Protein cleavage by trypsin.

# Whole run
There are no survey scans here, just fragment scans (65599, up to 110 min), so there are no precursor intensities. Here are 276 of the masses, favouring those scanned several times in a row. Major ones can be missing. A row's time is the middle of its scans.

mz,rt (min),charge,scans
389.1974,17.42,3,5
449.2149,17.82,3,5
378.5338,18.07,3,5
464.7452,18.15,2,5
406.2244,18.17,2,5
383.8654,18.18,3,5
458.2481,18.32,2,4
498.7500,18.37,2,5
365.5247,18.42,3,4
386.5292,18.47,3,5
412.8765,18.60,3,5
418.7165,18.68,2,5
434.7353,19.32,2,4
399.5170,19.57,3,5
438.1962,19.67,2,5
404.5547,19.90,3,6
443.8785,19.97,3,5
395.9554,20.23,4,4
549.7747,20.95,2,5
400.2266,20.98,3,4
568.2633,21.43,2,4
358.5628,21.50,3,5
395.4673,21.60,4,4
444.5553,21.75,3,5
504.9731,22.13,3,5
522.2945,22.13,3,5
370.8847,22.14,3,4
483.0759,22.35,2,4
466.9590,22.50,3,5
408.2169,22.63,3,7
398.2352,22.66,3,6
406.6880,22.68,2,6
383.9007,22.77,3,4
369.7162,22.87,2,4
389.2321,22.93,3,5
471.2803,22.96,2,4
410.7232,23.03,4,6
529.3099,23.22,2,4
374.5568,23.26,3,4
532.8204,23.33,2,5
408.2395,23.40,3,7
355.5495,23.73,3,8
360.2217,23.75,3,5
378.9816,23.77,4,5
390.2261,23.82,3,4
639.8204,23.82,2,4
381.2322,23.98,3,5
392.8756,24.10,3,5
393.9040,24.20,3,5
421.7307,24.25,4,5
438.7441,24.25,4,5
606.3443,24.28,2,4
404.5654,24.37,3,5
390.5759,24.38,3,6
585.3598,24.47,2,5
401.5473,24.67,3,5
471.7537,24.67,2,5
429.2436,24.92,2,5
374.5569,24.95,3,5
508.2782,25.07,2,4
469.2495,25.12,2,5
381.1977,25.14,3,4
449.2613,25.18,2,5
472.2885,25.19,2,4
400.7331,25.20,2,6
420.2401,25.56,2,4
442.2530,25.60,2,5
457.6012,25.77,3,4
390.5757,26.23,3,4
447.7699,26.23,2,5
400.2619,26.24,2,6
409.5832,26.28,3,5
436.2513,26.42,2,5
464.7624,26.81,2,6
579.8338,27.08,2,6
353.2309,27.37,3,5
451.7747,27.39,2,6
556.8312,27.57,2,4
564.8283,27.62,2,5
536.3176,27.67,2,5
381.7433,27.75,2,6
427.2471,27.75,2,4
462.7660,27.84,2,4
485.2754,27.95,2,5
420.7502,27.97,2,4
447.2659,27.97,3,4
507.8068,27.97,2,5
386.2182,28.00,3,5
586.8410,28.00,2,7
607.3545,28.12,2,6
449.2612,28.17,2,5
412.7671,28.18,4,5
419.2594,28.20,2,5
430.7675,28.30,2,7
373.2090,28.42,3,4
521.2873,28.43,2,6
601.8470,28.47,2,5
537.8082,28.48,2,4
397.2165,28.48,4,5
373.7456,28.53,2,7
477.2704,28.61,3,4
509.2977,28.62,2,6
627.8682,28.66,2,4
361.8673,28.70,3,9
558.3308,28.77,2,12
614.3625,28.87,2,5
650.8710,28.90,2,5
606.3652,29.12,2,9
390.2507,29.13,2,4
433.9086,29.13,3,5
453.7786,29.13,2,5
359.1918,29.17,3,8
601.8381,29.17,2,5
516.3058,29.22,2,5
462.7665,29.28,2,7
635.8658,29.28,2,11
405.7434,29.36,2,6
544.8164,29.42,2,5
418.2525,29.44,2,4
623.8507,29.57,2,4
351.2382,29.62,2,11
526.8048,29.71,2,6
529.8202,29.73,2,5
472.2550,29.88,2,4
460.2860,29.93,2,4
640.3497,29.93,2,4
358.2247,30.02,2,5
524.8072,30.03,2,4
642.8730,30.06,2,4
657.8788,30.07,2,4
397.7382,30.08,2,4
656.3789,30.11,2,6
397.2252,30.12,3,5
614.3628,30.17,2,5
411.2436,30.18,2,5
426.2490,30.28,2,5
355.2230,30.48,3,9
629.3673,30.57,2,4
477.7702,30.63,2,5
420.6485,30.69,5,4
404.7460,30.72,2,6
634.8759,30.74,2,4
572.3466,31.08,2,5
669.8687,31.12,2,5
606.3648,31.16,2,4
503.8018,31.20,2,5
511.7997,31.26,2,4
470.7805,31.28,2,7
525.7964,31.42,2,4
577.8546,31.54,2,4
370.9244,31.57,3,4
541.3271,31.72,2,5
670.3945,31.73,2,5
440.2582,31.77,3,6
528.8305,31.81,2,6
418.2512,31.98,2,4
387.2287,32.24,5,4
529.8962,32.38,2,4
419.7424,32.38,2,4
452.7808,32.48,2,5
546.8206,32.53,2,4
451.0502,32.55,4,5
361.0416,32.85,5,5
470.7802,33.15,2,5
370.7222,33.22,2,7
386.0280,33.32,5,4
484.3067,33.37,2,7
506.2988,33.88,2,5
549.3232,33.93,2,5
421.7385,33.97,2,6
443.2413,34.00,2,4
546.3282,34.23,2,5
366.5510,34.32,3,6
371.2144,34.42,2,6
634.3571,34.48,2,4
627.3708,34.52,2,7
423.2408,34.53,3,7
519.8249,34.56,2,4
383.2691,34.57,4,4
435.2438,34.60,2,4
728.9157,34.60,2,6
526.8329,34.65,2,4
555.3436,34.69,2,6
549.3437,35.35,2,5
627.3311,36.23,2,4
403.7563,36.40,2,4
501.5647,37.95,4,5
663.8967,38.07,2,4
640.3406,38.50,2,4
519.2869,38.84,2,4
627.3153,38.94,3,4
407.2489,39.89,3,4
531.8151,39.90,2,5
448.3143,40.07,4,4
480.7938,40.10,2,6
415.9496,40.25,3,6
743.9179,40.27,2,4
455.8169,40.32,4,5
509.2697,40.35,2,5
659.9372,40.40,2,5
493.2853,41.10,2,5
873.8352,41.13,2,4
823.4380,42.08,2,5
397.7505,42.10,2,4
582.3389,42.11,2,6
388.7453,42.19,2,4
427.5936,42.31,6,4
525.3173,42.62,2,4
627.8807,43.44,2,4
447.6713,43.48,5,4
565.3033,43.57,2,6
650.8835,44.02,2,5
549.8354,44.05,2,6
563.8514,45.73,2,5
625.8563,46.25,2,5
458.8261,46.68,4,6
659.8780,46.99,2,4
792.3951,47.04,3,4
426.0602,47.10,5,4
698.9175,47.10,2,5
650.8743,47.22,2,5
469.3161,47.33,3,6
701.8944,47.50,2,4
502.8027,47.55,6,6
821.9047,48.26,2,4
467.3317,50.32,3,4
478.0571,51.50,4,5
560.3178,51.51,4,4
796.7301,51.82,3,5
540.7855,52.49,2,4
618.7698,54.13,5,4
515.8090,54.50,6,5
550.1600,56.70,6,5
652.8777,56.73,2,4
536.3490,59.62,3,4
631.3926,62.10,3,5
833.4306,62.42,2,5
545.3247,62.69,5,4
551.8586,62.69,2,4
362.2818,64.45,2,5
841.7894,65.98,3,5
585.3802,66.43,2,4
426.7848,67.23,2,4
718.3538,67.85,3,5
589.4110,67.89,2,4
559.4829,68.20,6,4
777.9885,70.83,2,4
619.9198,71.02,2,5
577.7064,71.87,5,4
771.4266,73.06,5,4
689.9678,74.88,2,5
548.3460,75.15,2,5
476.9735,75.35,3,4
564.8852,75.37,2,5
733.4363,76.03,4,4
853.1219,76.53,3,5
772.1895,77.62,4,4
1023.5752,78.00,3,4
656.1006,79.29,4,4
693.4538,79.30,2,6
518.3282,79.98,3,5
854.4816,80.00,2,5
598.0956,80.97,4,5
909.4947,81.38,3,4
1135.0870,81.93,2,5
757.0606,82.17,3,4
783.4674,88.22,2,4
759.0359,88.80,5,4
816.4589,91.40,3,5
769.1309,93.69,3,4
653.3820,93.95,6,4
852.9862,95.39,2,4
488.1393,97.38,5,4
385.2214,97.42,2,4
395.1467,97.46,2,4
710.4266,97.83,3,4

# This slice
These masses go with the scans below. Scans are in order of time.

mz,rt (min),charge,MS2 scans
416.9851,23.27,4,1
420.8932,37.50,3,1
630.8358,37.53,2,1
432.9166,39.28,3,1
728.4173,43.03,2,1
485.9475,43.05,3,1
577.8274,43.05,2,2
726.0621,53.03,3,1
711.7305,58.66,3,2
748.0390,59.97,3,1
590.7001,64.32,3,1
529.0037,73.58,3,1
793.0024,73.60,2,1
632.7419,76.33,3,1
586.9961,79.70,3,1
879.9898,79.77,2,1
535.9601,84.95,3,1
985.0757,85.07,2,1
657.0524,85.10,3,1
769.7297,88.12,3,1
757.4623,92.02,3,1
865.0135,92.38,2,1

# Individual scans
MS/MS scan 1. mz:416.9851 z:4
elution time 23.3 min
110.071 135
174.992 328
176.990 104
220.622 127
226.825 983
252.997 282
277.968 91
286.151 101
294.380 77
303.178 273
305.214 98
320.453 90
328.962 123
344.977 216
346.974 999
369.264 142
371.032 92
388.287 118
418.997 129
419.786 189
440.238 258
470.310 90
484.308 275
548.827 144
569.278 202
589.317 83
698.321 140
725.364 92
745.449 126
Marked peaks: 303.18 -> y_2, 440.24 -> y_3, 220.62 -> y_3^2, 569.28 -> y_4, 698.32 -> y_5, 369.26 -> b_1^2, 419.79 -> b_2^2, 484.31 -> b_3^2, 548.83 -> b_4^2, 286.15 -> y_2-NH3, 110.07 -> Imm-H, 305.21 -> tag ion
Leading candidate: (+304.21)-K(+304.21)TEEEHQR, probability 99%

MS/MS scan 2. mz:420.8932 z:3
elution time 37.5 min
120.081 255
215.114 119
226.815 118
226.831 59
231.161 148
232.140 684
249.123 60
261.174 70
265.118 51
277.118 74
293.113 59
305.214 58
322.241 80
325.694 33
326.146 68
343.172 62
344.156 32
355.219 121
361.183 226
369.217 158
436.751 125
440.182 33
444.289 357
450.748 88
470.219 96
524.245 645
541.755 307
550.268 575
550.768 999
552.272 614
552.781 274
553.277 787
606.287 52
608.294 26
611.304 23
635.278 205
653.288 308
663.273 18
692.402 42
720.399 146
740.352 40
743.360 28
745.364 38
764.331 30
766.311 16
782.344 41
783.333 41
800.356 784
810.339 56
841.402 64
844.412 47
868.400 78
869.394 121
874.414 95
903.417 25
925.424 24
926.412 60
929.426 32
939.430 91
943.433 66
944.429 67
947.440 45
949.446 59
Marked peaks: 232.14 -> y_2, 361.18 -> y_3, 524.25 -> y_4, 653.29 -> y_5, 800.36 -> y_6, 231.16 -> b_1^2, 369.22 -> b_3^2, 450.75 -> b_4^2, 215.11 -> y_2-NH3, 343.17 -> y_3-H2O, 344.16 -> y_3-NH3, 635.28 -> y_5-H2O, 782.34 -> y_6-H2O, 783.33 -> y_6-NH3, 720.40 -> b_3-NH3, 440.18 -> FEY internal, 120.08 -> Imm-F, 305.21 -> tag ion
Leading candidate: (+304.21)-RFEYEGR, probability 99%

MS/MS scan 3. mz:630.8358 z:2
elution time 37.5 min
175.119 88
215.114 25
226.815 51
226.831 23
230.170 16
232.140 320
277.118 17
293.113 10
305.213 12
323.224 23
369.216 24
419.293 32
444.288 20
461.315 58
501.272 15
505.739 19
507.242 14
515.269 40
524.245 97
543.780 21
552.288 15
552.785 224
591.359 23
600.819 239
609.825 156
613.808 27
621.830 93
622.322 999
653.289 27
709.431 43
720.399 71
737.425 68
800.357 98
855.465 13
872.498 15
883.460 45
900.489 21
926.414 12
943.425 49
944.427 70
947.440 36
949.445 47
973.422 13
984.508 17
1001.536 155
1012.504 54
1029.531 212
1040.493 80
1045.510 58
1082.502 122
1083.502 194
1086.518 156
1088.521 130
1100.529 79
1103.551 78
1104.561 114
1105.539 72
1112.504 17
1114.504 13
The same neutral mass as scan 2, in a different charge state and at about the same time. Recurring here: that scan's y_2, y_4, y_5 and y_6.
Marked peaks: 175.12 -> y_1, 232.14 -> y_2, 524.25 -> y_4, 653.29 -> y_5, 800.36 -> y_6, 461.32 -> b_1, 737.43 -> b_3, 900.49 -> b_4, 1029.53 -> b_5, 515.27 -> b_5^2, 543.78 -> b_6^2, 215.11 -> y_2-NH3, 591.36 -> b_2-NH3, 720.40 -> b_3-NH3, 883.46 -> b_4-NH3, 1012.50 -> b_5-NH3, 709.43 -> a_3, 872.50 -> a_4, 1001.54 -> a_5, 621.83 -> parent-H2O^2, 622.32 -> parent-NH3^2, 277.12 -> FE internal, 293.11 -> EY internal, 305.21 -> tag ion
Leading candidate: (+304.21)-RFEYEGR, probability 99%

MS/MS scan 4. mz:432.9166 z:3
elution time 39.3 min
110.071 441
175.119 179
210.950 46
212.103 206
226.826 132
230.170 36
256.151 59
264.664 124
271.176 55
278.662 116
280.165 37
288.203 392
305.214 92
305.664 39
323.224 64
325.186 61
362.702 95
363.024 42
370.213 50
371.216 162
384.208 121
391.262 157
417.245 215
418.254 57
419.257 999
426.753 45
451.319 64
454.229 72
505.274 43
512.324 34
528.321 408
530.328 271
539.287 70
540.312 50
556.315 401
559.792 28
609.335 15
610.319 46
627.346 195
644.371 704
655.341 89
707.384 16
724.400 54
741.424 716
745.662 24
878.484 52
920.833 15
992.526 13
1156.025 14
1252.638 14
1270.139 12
Marked peaks: 175.12 -> y_1, 288.20 -> y_2, 417.25 -> y_3, 530.33 -> y_4, 644.37 -> y_5, 741.42 -> y_6, 371.22 -> y_6^2, 878.48 -> y_7, 419.26 -> b_1, 556.32 -> b_2, 278.66 -> b_2^2, 384.21 -> b_4^2, 505.27 -> b_6^2, 271.18 -> y_2-NH3, 627.35 -> y_5-NH3, 724.40 -> y_6-NH3, 362.70 -> y_6-NH3^2, 539.29 -> b_2-NH3, 391.26 -> a_1, 528.32 -> a_2, 212.10 -> PN internal, 325.19 -> PNI internal, 454.23 -> PNIE internal, 110.07 -> Imm-H, 305.21 -> tag ion
Leading candidate: (+304.21)-NHPNIEIR, probability 99%

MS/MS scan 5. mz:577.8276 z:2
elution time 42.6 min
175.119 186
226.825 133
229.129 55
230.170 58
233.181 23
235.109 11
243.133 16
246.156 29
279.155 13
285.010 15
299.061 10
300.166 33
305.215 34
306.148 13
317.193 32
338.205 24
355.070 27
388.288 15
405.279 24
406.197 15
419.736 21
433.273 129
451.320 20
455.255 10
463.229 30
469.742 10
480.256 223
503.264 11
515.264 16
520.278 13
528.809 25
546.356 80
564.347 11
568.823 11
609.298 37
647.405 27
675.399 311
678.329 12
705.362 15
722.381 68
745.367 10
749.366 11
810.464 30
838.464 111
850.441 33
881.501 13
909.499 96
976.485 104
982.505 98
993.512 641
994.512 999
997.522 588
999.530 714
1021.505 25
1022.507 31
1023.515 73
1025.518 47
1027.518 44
Marked peaks: 175.12 -> y_1, 246.16 -> y_2, 317.19 -> y_3, 480.26 -> y_4, 609.30 -> y_5, 722.38 -> y_6, 433.27 -> b_1, 546.36 -> b_2, 675.40 -> b_3, 838.46 -> b_4, 909.50 -> b_5, 229.13 -> y_2-NH3, 300.17 -> y_3-NH3, 463.23 -> y_4-NH3, 705.36 -> y_6-NH3, 405.28 -> a_1, 647.41 -> a_3, 810.46 -> a_4, 881.50 -> a_5, 568.82 -> parent-H2O^2, 406.20 -> LEY internal, 305.22 -> tag ion
Leading candidate: (+304.21)-QLEYAAR, probability 99%

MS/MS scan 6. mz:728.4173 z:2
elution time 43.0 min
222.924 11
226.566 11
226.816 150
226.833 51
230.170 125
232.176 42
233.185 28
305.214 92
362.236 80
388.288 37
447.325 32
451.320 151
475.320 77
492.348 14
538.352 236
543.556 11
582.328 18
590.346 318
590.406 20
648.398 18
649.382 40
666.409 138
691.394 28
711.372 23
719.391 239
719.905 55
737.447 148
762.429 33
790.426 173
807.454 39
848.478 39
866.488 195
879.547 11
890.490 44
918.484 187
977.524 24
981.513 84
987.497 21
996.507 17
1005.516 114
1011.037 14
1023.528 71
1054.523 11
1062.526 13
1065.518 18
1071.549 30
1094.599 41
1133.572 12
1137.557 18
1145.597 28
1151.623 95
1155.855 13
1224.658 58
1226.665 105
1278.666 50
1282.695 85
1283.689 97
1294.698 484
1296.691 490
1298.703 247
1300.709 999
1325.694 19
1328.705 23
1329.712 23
Marked peaks: 451.32 -> y_1, 538.35 -> y_2, 666.41 -> y_3, 737.45 -> y_4, 866.49 -> y_5, 981.51 -> y_6, 1094.60 -> y_7, 362.24 -> b_1, 475.32 -> b_2, 590.35 -> b_3, 719.39 -> b_4, 790.43 -> b_5, 918.48 -> b_6, 1005.52 -> b_7, 648.40 -> y_3-H2O, 649.38 -> y_3-NH3, 848.48 -> y_5-H2O, 987.50 -> b_7-H2O, 447.33 -> a_2, 691.39 -> a_4, 762.43 -> a_5, 890.49 -> a_6, 977.52 -> a_7, 719.91 -> parent-NH3^2, 305.21 -> tag ion
Leading candidate: (+304.21)-GLDEAQSK(+304.21), probability 99%

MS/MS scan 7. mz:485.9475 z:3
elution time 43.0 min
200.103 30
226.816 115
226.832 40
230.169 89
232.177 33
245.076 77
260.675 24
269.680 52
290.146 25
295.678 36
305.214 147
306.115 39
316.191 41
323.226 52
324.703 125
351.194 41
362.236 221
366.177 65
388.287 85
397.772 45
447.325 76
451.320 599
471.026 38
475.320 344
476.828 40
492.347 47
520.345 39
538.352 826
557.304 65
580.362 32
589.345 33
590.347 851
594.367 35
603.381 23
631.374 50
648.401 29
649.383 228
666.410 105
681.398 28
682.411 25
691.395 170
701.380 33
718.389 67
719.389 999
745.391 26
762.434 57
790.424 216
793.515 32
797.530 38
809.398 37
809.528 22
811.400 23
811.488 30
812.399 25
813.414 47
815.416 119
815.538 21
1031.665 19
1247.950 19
The same neutral mass as scan 6, at another charge and at about the same time. Recurring here: scan 6's b_1, b_2, b_3, b_4, b_5, y_1, y_2 and y_3.
Marked peaks: 451.32 -> y_1, 538.35 -> y_2, 269.68 -> y_2^2, 666.41 -> y_3, 362.24 -> b_1, 475.32 -> b_2, 590.35 -> b_3, 719.39 -> b_4, 790.42 -> b_5, 520.35 -> y_2-H2O, 260.68 -> y_2-H2O^2, 648.40 -> y_3-H2O, 649.38 -> y_3-NH3, 324.70 -> y_3-H2O^2, 701.38 -> b_4-H2O, 447.33 -> a_2, 691.40 -> a_4, 762.43 -> a_5, 200.10 -> AQ internal, 245.08 -> DE internal, 305.21 -> tag ion
Leading candidate: (+304.21)-GLDEAQSK(+304.21), probability 99%

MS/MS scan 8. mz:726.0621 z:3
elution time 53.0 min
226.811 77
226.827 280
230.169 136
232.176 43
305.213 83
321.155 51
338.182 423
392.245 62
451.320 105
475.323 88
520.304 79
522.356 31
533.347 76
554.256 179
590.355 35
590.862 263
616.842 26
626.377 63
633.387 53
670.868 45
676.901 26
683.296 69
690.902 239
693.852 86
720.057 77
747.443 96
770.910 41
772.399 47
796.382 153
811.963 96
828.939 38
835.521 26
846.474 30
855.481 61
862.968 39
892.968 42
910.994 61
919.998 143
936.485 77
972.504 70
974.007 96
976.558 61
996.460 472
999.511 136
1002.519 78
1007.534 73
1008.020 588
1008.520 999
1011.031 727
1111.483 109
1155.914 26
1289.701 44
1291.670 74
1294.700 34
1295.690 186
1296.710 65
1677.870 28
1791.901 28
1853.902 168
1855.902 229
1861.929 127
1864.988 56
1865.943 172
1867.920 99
Marked peaks: 338.18 -> y_2, 554.26 -> y_4, 683.30 -> y_5, 796.38 -> y_6, 996.46 -> y_8, 1111.48 -> y_9, 772.40 -> y_10^2, 828.94 -> y_11^2, 892.97 -> y_12^2, 392.25 -> b_1, 520.30 -> b_2, 633.39 -> b_3, 533.35 -> b_4^2, 590.86 -> b_5^2, 626.38 -> b_6^2, 690.90 -> b_7^2, 747.44 -> b_8^2, 811.96 -> b_9^2, 855.48 -> b_10^2, 920.00 -> b_11^2, 321.16 -> y_2-NH3, 846.47 -> b_10-H2O^2, 910.99 -> b_11-H2O^2, 720.06 -> parent-H2O^3, 305.21 -> tag ion
Leading candidate: (+304.21)-SQLK(+304.21)DAEIESEYR, probability 99%

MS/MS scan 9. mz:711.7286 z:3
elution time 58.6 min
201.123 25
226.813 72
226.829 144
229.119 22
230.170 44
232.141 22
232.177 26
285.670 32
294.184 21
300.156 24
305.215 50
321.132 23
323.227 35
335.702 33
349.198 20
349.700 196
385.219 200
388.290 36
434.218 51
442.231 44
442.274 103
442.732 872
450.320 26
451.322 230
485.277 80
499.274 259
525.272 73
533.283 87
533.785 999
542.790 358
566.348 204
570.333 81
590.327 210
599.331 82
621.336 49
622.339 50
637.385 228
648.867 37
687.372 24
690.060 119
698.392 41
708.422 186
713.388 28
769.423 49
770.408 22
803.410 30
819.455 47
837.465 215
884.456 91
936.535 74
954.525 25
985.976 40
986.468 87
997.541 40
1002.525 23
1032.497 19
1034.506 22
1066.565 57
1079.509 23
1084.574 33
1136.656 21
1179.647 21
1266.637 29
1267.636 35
Marked peaks: 451.32 -> y_1, 566.35 -> y_2, 637.39 -> y_3, 708.42 -> y_4, 837.47 -> y_5, 936.54 -> y_6, 1136.66 -> y_8, 442.27 -> b_1, 570.33 -> b_2, 285.67 -> b_2^2, 698.39 -> b_3, 349.70 -> b_3^2, 769.42 -> b_4, 385.22 -> b_4^2, 884.46 -> b_5, 442.73 -> b_5^2, 997.54 -> b_6, 499.27 -> b_6^2, 1084.57 -> b_7, 542.79 -> b_7^2, 599.33 -> b_8^2, 648.87 -> b_9^2, 713.39 -> b_10^2, 819.46 -> y_5-H2O, 434.22 -> b_5-NH3^2, 1066.57 -> b_7-H2O, 533.79 -> b_7-H2O^2, 1179.65 -> b_8-H2O, 590.33 -> b_8-H2O^2, 201.12 -> LS internal, 229.12 -> DL internal, 300.16 -> ADL internal, 305.22 -> tag ion
Leading candidate: (+304.21)-HQQADLSLVEAADK(+304.21), probability 99%

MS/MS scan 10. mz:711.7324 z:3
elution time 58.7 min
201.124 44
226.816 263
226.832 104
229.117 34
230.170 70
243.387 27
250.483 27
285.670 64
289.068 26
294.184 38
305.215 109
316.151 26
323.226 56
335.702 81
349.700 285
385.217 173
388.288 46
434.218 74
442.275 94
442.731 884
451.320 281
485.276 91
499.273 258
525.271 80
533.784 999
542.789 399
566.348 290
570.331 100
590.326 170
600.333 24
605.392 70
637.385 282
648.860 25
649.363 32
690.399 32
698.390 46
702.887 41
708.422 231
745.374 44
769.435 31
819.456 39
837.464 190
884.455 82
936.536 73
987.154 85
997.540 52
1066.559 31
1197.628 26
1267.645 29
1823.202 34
Same precursor as scan 9 and at about the same time. Recurring here: scan 9's b_7^2, b_9^2, y_1, y_2, y_3, y_4, y_5 and y_6.
Marked peaks: 451.32 -> y_1, 566.35 -> y_2, 637.39 -> y_3, 708.42 -> y_4, 837.46 -> y_5, 936.54 -> y_6, 442.28 -> b_1, 570.33 -> b_2, 285.67 -> b_2^2, 698.39 -> b_3, 349.70 -> b_3^2, 769.44 -> b_4, 385.22 -> b_4^2, 884.46 -> b_5, 442.73 -> b_5^2, 997.54 -> b_6, 499.27 -> b_6^2, 542.79 -> b_7^2, 648.86 -> b_9^2, 819.46 -> y_5-H2O, 434.22 -> b_5-NH3^2, 1066.56 -> b_7-H2O, 533.78 -> b_7-H2O^2, 590.33 -> b_8-H2O^2, 201.12 -> LS internal, 229.12 -> DL internal, 316.15 -> DLS internal, 305.22 -> tag ion, 649.36 -> b_9^2+i
Leading candidate: (+304.21)-HQQADLSLVEAADK(+304.21), probability 99%

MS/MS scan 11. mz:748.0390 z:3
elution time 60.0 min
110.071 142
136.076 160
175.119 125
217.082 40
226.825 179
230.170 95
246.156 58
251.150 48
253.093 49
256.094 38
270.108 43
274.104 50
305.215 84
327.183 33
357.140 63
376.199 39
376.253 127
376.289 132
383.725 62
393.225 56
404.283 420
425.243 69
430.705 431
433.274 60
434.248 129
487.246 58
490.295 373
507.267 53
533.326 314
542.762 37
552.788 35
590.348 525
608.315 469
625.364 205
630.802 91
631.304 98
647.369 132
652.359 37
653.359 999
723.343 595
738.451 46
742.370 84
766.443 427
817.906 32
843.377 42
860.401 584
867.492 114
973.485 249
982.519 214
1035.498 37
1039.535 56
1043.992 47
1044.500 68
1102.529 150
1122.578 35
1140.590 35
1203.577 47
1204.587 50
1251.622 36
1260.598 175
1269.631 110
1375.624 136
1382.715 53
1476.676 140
Marked peaks: 175.12 -> y_1, 246.16 -> y_2, 393.23 -> y_3, 507.27 -> y_4, 608.32 -> y_5, 723.34 -> y_6, 860.40 -> y_7, 430.71 -> y_7^2, 973.49 -> y_8, 487.25 -> y_8^2, 1102.53 -> y_9, 1203.58 -> y_10, 1260.60 -> y_11, 630.80 -> y_11^2, 1375.62 -> y_12, 1476.68 -> y_13, 376.25 -> b_1, 433.27 -> b_2, 490.30 -> b_3, 653.36 -> b_4, 766.44 -> b_5, 867.49 -> b_6, 982.52 -> b_7, 1039.54 -> b_8, 1140.59 -> b_9, 1269.63 -> b_10, 1382.72 -> b_11, 817.91 -> b_13^2, 376.20 -> y_3-NH3, 843.38 -> y_7-NH3, 542.76 -> y_9-H2O^2, 1122.58 -> b_9-H2O, 1251.62 -> b_10-H2O, 625.36 -> a_4, 738.45 -> a_5, 742.37 -> parent-NH3^3, 217.08 -> TD internal, 251.15 -> LH internal, 253.09 -> HD internal, 256.09 -> TDG-H2O internal, 274.10 -> TDG internal, 110.07 -> Imm-H, 136.08 -> Imm-Y, 305.22 -> tag ion, 631.30 -> y_11^2+i, 1204.59 -> y_10+i
Leading candidate: (+304.21)-AGGYLTDGTELHDTNFAR, probability 99%

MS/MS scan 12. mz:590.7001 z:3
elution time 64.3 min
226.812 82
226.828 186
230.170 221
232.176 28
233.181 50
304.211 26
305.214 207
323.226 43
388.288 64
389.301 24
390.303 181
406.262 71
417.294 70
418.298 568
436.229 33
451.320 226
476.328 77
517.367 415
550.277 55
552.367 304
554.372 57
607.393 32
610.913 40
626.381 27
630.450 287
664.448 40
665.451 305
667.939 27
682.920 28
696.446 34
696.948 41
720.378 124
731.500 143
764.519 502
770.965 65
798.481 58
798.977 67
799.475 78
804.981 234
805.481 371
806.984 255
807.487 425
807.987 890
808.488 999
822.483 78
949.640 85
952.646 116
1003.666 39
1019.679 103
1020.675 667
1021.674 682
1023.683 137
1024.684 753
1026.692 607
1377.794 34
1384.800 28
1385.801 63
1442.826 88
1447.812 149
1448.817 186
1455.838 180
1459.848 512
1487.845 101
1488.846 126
Marked peaks: 436.23 -> y_4, 550.28 -> y_5, 720.38 -> y_7, 626.38 -> y_9^2, 682.92 -> y_10^2, 406.26 -> b_1, 476.33 -> b_3^2, 554.37 -> b_5^2, 610.91 -> b_6^2, 667.94 -> b_7^2, 696.45 -> b_8^2, 305.21 -> tag ion, 696.95 -> b_8^2+i
Leading candidate: (+304.21)-TIK(+304.21)VGINGFGR, probability 90%

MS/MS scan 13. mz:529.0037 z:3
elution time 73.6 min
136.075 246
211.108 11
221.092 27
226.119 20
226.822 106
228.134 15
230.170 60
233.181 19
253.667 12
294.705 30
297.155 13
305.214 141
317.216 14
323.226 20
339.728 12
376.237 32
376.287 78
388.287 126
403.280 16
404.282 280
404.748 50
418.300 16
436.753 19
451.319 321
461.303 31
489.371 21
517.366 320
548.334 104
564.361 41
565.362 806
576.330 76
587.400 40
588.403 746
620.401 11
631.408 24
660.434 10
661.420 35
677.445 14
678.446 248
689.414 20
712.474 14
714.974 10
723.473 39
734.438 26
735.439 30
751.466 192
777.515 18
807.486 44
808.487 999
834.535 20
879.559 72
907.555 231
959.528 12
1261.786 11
Marked peaks: 451.32 -> y_1, 565.36 -> y_2, 678.45 -> y_3, 339.73 -> y_3^2, 777.52 -> y_4, 834.54 -> y_5, 404.28 -> b_1, 517.37 -> b_2, 588.40 -> b_3, 751.47 -> b_4, 808.49 -> b_5, 907.56 -> b_6, 548.33 -> y_2-NH3, 660.43 -> y_3-H2O, 661.42 -> y_3-NH3, 376.29 -> a_1, 489.37 -> a_2, 723.47 -> a_4, 879.56 -> a_6, 221.09 -> YG internal, 228.13 -> IN internal, 136.08 -> Imm-Y, 305.21 -> tag ion
Leading candidate: (+304.21)-VLAYGVINK(+304.21), probability 99%

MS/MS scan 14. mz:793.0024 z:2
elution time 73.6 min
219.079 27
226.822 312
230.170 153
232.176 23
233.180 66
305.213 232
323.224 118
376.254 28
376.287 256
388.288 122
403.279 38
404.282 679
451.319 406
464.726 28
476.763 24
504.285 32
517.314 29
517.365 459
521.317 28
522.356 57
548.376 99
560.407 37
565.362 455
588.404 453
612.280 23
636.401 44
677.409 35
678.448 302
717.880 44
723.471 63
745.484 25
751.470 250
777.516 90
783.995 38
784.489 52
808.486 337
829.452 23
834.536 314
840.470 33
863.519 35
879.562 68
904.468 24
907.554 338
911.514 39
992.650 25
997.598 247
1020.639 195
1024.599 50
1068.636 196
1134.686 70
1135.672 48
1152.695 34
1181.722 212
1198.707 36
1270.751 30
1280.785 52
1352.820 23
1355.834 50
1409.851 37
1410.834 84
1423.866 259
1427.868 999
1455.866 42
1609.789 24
The same neutral mass as scan 13, at another charge and at about the same time. The peaks in common include that scan's b_4, b_5, b_6, y_1, y_2, y_3, y_4 and y_5.
Marked peaks: 451.32 -> y_1, 565.36 -> y_2, 678.45 -> y_3, 777.52 -> y_4, 834.54 -> y_5, 997.60 -> y_6, 1068.64 -> y_7, 1181.72 -> y_8, 404.28 -> b_1, 517.37 -> b_2, 588.40 -> b_3, 751.47 -> b_4, 808.49 -> b_5, 907.55 -> b_6, 1020.64 -> b_7, 1134.69 -> b_8, 376.29 -> a_1, 560.41 -> a_3, 723.47 -> a_4, 879.56 -> a_6, 992.65 -> a_7, 784.00 -> parent-H2O^2, 784.49 -> parent-NH3^2, 305.21 -> tag ion
Leading candidate: (+304.21)-VLAYGVINK(+304.21), probability 99%

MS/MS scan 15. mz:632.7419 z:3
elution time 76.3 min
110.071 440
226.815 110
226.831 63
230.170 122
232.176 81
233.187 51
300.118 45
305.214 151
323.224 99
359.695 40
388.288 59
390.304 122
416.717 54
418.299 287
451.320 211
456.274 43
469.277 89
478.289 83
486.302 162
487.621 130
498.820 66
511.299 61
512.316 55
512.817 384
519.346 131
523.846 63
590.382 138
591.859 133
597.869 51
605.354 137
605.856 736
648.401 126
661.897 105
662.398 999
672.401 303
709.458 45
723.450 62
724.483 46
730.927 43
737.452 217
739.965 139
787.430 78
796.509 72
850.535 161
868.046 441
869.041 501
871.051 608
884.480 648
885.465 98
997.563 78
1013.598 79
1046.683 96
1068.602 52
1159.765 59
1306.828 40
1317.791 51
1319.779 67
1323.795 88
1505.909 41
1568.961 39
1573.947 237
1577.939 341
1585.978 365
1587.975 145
Marked peaks: 451.32 -> y_1, 1046.68 -> y_3, 523.85 -> y_3^2, 1159.77 -> y_4, 1306.83 -> y_5, 739.97 -> y_7^2, 418.30 -> b_1, 519.35 -> b_2, 590.38 -> b_3, 737.45 -> b_4, 850.54 -> b_5, 1013.60 -> b_6, 723.45 -> b_7^2, 390.30 -> a_1, 709.46 -> a_4, 305.21 -> tag ion
Leading candidate: (+304.21)-ITAFIYK(+304.21)K(+304.21), probability 99%

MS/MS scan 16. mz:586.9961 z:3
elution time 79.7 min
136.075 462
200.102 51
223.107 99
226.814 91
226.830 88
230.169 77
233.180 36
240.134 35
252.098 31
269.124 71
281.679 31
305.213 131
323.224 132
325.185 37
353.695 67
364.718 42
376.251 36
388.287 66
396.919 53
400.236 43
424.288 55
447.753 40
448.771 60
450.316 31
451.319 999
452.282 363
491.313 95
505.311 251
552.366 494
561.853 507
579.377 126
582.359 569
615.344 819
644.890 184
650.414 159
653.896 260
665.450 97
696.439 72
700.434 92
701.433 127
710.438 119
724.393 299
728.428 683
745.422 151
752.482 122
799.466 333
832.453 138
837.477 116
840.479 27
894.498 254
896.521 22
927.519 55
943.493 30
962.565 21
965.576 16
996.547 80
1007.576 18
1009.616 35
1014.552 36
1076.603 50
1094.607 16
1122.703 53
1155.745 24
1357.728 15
Marked peaks: 451.32 -> y_1, 582.36 -> y_2, 745.42 -> y_3, 832.45 -> y_4, 452.28 -> b_1, 615.34 -> b_2, 728.43 -> b_3, 799.47 -> b_4, 927.52 -> b_5, 1014.55 -> b_6, 943.49 -> y_5-NH3, 996.55 -> b_6-H2O, 424.29 -> a_1, 700.43 -> a_3, 200.10 -> AQ internal, 136.08 -> Imm-Y, 305.21 -> tag ion
Leading candidate: (+304.21)-FYLAQSYMK(+304.21), probability 95%

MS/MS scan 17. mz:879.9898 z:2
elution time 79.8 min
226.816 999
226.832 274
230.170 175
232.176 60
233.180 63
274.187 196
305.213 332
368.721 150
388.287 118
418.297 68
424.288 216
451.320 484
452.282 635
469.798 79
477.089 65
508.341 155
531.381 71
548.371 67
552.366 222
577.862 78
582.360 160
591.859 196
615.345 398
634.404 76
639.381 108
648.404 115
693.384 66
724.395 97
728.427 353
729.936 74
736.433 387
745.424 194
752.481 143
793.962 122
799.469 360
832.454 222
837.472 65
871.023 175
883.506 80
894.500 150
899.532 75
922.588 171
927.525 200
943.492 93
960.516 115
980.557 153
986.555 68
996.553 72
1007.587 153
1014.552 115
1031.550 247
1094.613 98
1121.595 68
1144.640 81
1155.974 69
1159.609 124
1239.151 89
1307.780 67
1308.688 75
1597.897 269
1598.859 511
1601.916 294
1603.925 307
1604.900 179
The same neutral mass as scan 16, at another charge and at about the same time. The peaks in common include scan 16's b_3, b_4, b_5, b_6, y_1, y_2, y_3 and y_4.
Marked peaks: 451.32 -> y_1, 582.36 -> y_2, 745.42 -> y_3, 832.45 -> y_4, 960.52 -> y_5, 1031.55 -> y_6, 1144.64 -> y_7, 452.28 -> b_1, 615.35 -> b_2, 728.43 -> b_3, 799.47 -> b_4, 927.53 -> b_5, 1014.55 -> b_6, 943.49 -> y_5-NH3, 996.55 -> b_6-H2O, 1159.61 -> b_7-H2O, 424.29 -> a_1, 899.53 -> a_5, 986.56 -> a_6, 305.21 -> tag ion
Leading candidate: (+304.21)-FYLAQSYMK(+304.21), probability 99%
Likely co-fragmented peptide: (+304.21)-SNK(+304.21)PFIYQAPFPMGK(+304.21) (3+), giving 508.34 -> y_2, 639.38 -> y_3, 736.43 -> y_4, 883.51 -> y_5, 980.56 -> y_6

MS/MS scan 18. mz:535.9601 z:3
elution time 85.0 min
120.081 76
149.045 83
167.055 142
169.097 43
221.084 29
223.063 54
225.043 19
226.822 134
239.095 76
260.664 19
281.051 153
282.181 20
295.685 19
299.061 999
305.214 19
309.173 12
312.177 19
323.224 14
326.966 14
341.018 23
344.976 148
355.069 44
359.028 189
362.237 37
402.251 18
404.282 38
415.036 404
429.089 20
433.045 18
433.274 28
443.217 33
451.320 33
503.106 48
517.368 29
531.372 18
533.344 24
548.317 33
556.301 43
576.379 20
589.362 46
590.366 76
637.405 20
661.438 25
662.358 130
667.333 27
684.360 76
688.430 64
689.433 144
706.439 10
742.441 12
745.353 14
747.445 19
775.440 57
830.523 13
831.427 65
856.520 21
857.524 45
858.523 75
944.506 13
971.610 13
Marked peaks: 312.18 -> y_2, 443.22 -> y_3, 556.30 -> y_4, 684.36 -> y_5, 831.43 -> y_6, 944.51 -> y_7, 362.24 -> b_1, 548.32 -> b_2, 662.36 -> b_3, 775.44 -> b_4, 667.33 -> y_5-NH3, 747.45 -> a_4, 120.08 -> Imm-F, 305.21 -> tag ion
Leading candidate: (+304.21)-GWNLFQLMHR, probability 90%

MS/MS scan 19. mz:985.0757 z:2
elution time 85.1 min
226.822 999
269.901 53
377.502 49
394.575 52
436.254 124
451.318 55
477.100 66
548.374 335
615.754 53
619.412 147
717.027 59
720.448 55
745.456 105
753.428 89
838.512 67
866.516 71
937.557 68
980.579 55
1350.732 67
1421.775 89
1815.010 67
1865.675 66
Marked peaks: 451.32 -> y_1, 548.37 -> y_2, 619.41 -> y_3, 436.25 -> b_1, 753.43 -> b_4, 866.52 -> b_5, 937.56 -> b_6, 1350.73 -> b_10, 1421.78 -> b_11, 838.51 -> a_5
Leading candidate: (+304.21)-MLFGLAQEGVAPK(+304.21), probability 99%

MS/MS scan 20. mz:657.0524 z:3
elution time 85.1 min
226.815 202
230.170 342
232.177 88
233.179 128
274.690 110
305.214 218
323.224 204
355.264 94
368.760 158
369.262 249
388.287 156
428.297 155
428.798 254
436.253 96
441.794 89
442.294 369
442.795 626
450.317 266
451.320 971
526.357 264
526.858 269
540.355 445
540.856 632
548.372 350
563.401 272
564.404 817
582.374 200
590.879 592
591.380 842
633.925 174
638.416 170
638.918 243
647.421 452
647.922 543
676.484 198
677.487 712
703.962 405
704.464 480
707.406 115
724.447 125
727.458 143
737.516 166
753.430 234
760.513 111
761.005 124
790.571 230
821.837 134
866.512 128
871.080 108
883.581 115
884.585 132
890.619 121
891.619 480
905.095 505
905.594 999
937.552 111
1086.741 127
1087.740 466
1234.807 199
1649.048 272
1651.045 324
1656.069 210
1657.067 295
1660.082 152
The same neutral mass as scan 19, in a different charge state and at about the same time. Recurring here: that scan's b_1, b_4, b_5, b_6, y_1 and y_2.
Marked peaks: 451.32 -> y_1, 548.37 -> y_2, 274.69 -> y_2^2, 436.25 -> b_1, 753.43 -> b_4, 866.51 -> b_5, 937.55 -> b_6, 305.21 -> tag ion
Leading candidate: (+304.21)-MLFGLAQEGVAPK(+304.21), probability 90%
Likely co-fragmented peptide: (+304.21)-K(+304.21)FPVTILLK(+304.21) (3+), giving 564.40 -> y_2, 677.49 -> y_3, 790.57 -> y_4, 884.59 -> b_2, 891.62 -> y_5, 1087.74 -> y_7, 1234.81 -> y_8

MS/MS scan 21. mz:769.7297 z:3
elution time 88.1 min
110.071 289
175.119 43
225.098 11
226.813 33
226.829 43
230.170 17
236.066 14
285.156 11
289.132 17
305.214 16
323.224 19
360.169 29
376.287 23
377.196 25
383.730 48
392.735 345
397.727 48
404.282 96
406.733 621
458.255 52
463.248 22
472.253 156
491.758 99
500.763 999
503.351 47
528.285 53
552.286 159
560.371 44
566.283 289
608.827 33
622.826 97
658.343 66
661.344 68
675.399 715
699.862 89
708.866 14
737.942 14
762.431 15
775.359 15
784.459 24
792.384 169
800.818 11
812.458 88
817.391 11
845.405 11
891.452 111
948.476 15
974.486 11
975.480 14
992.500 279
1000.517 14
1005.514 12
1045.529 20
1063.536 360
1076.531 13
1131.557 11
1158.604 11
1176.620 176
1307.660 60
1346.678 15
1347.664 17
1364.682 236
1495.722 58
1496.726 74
Marked peaks: 175.12 -> y_1, 377.20 -> y_3, 661.34 -> y_6, 792.38 -> y_7, 891.45 -> y_8, 992.50 -> y_9, 1063.54 -> y_10, 1176.62 -> y_11, 1307.66 -> y_12, 1364.68 -> y_13, 1495.72 -> y_14, 404.28 -> b_1, 503.35 -> b_2, 560.37 -> b_3, 675.40 -> b_4, 812.46 -> b_5, 406.73 -> b_5^2, 472.25 -> b_6^2, 1000.52 -> b_7, 500.76 -> b_7^2, 1131.56 -> b_8, 566.28 -> b_8^2, 622.83 -> b_9^2, 658.34 -> b_10^2, 708.87 -> b_11^2, 289.13 -> y_2-NH3, 360.17 -> y_3-NH3, 775.36 -> y_7-NH3, 974.49 -> y_9-H2O, 975.48 -> y_9-NH3, 1045.53 -> y_10-H2O, 1158.60 -> y_11-H2O, 1346.68 -> y_13-H2O, 1347.66 -> y_13-NH3, 397.73 -> b_5-H2O^2, 463.25 -> b_6-H2O^2, 491.76 -> b_7-H2O^2, 699.86 -> b_11-H2O^2, 376.29 -> a_1, 784.46 -> a_5, 285.16 -> NGL internal, 110.07 -> Imm-H, 305.21 -> tag ion, 1496.73 -> y_14+i
Leading candidate: (+304.21)-VVGDHMGMLATVMNGLAMR, probability 99%

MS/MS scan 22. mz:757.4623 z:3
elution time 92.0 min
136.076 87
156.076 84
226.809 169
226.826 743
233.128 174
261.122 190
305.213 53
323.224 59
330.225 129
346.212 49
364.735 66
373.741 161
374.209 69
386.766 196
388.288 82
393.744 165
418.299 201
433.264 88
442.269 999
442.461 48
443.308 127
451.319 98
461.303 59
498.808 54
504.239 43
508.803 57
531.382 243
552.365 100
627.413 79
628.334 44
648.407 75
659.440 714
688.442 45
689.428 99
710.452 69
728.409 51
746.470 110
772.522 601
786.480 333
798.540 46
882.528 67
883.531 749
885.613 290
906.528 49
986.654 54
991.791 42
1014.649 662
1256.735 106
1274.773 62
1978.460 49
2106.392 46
Marked peaks: 156.08 -> y_1, 689.43 -> y_3, 786.48 -> y_4, 393.74 -> y_4^2, 883.53 -> y_5, 442.27 -> y_5^2, 498.81 -> y_6^2, 1256.74 -> y_8, 418.30 -> b_1, 531.38 -> b_2, 659.44 -> b_3, 772.52 -> b_4, 885.61 -> b_5, 1014.65 -> b_6, 1274.77 -> b_8, 433.26 -> y_5-H2O^2, 986.65 -> a_6, 233.13 -> PY-CO internal, 261.12 -> PY internal, 374.21 -> PYL internal, 627.41 -> PPK(+304.21) internal, 136.08 -> Imm-Y, 305.21 -> tag ion
Leading candidate: (+304.21)-LLQLLEPYLPPK(+304.21)TH, probability 99%

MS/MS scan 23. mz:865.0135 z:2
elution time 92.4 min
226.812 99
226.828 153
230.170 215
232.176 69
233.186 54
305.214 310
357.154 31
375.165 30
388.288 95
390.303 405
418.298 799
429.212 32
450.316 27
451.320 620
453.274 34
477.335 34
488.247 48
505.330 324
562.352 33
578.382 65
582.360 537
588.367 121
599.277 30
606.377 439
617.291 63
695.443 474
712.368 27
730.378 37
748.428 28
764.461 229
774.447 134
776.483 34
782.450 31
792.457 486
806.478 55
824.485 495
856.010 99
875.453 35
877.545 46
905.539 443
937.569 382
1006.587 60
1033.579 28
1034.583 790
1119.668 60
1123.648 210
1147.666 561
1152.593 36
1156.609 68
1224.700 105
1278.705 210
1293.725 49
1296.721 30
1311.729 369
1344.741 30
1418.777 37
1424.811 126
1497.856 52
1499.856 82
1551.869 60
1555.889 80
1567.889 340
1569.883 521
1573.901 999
Marked peaks: 451.32 -> y_1, 582.36 -> y_2, 695.44 -> y_3, 824.49 -> y_4, 937.57 -> y_5, 1123.65 -> y_6, 1224.70 -> y_7, 1311.73 -> y_8, 418.30 -> b_1, 505.33 -> b_2, 606.38 -> b_3, 792.46 -> b_4, 905.54 -> b_5, 1034.58 -> b_6, 1147.67 -> b_7, 1278.71 -> b_8, 806.48 -> y_4-H2O, 1293.73 -> y_8-H2O, 588.37 -> b_3-H2O, 774.45 -> b_4-H2O, 390.30 -> a_1, 477.34 -> a_2, 578.38 -> a_3, 764.46 -> a_4, 877.55 -> a_5, 1006.59 -> a_6, 1119.67 -> a_7, 856.01 -> parent-H2O^2, 357.15 -> STW-H2O internal, 375.17 -> STW internal, 429.21 -> WLE internal, 488.25 -> STWL internal, 305.21 -> tag ion
Leading candidate: (+304.21)-ISTWLELMK(+304.21), probability 99%

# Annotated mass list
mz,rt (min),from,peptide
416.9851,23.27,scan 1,(+304.21)-K(+304.21)TEEEHQR
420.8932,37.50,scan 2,(+304.21)-RFEYEGR
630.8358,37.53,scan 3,(+304.21)-RFEYEGR
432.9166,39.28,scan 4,(+304.21)-NHPNIEIR
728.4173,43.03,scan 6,(+304.21)-GLDEAQSK(+304.21)
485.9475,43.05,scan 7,(+304.21)-GLDEAQSK(+304.21)
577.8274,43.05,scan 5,(+304.21)-QLEYAAR
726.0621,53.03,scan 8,(+304.21)-SQLK(+304.21)DAEIESEYR
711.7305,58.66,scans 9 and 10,(+304.21)-HQQADLSLVEAADK(+304.21)
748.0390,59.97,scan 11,(+304.21)-AGGYLTDGTELHDTNFAR
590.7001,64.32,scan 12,(+304.21)-TIK(+304.21)VGINGFGR
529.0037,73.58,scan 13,(+304.21)-VLAYGVINK(+304.21)
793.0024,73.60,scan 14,(+304.21)-VLAYGVINK(+304.21)
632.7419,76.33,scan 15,(+304.21)-ITAFIYK(+304.21)K(+304.21)
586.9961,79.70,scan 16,(+304.21)-FYLAQSYMK(+304.21)
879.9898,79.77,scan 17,(+304.21)-FYLAQSYMK(+304.21)
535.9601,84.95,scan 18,(+304.21)-GWNLFQLMHR
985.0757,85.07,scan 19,(+304.21)-MLFGLAQEGVAPK(+304.21)
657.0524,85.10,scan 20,(+304.21)-MLFGLAQEGVAPK(+304.21)
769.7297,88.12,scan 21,(+304.21)-VVGDHMGMLATVMNGLAMR
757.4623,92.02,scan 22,(+304.21)-LLQLLEPYLPPK(+304.21)TH
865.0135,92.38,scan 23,(+304.21)-ISTWLELMK(+304.21)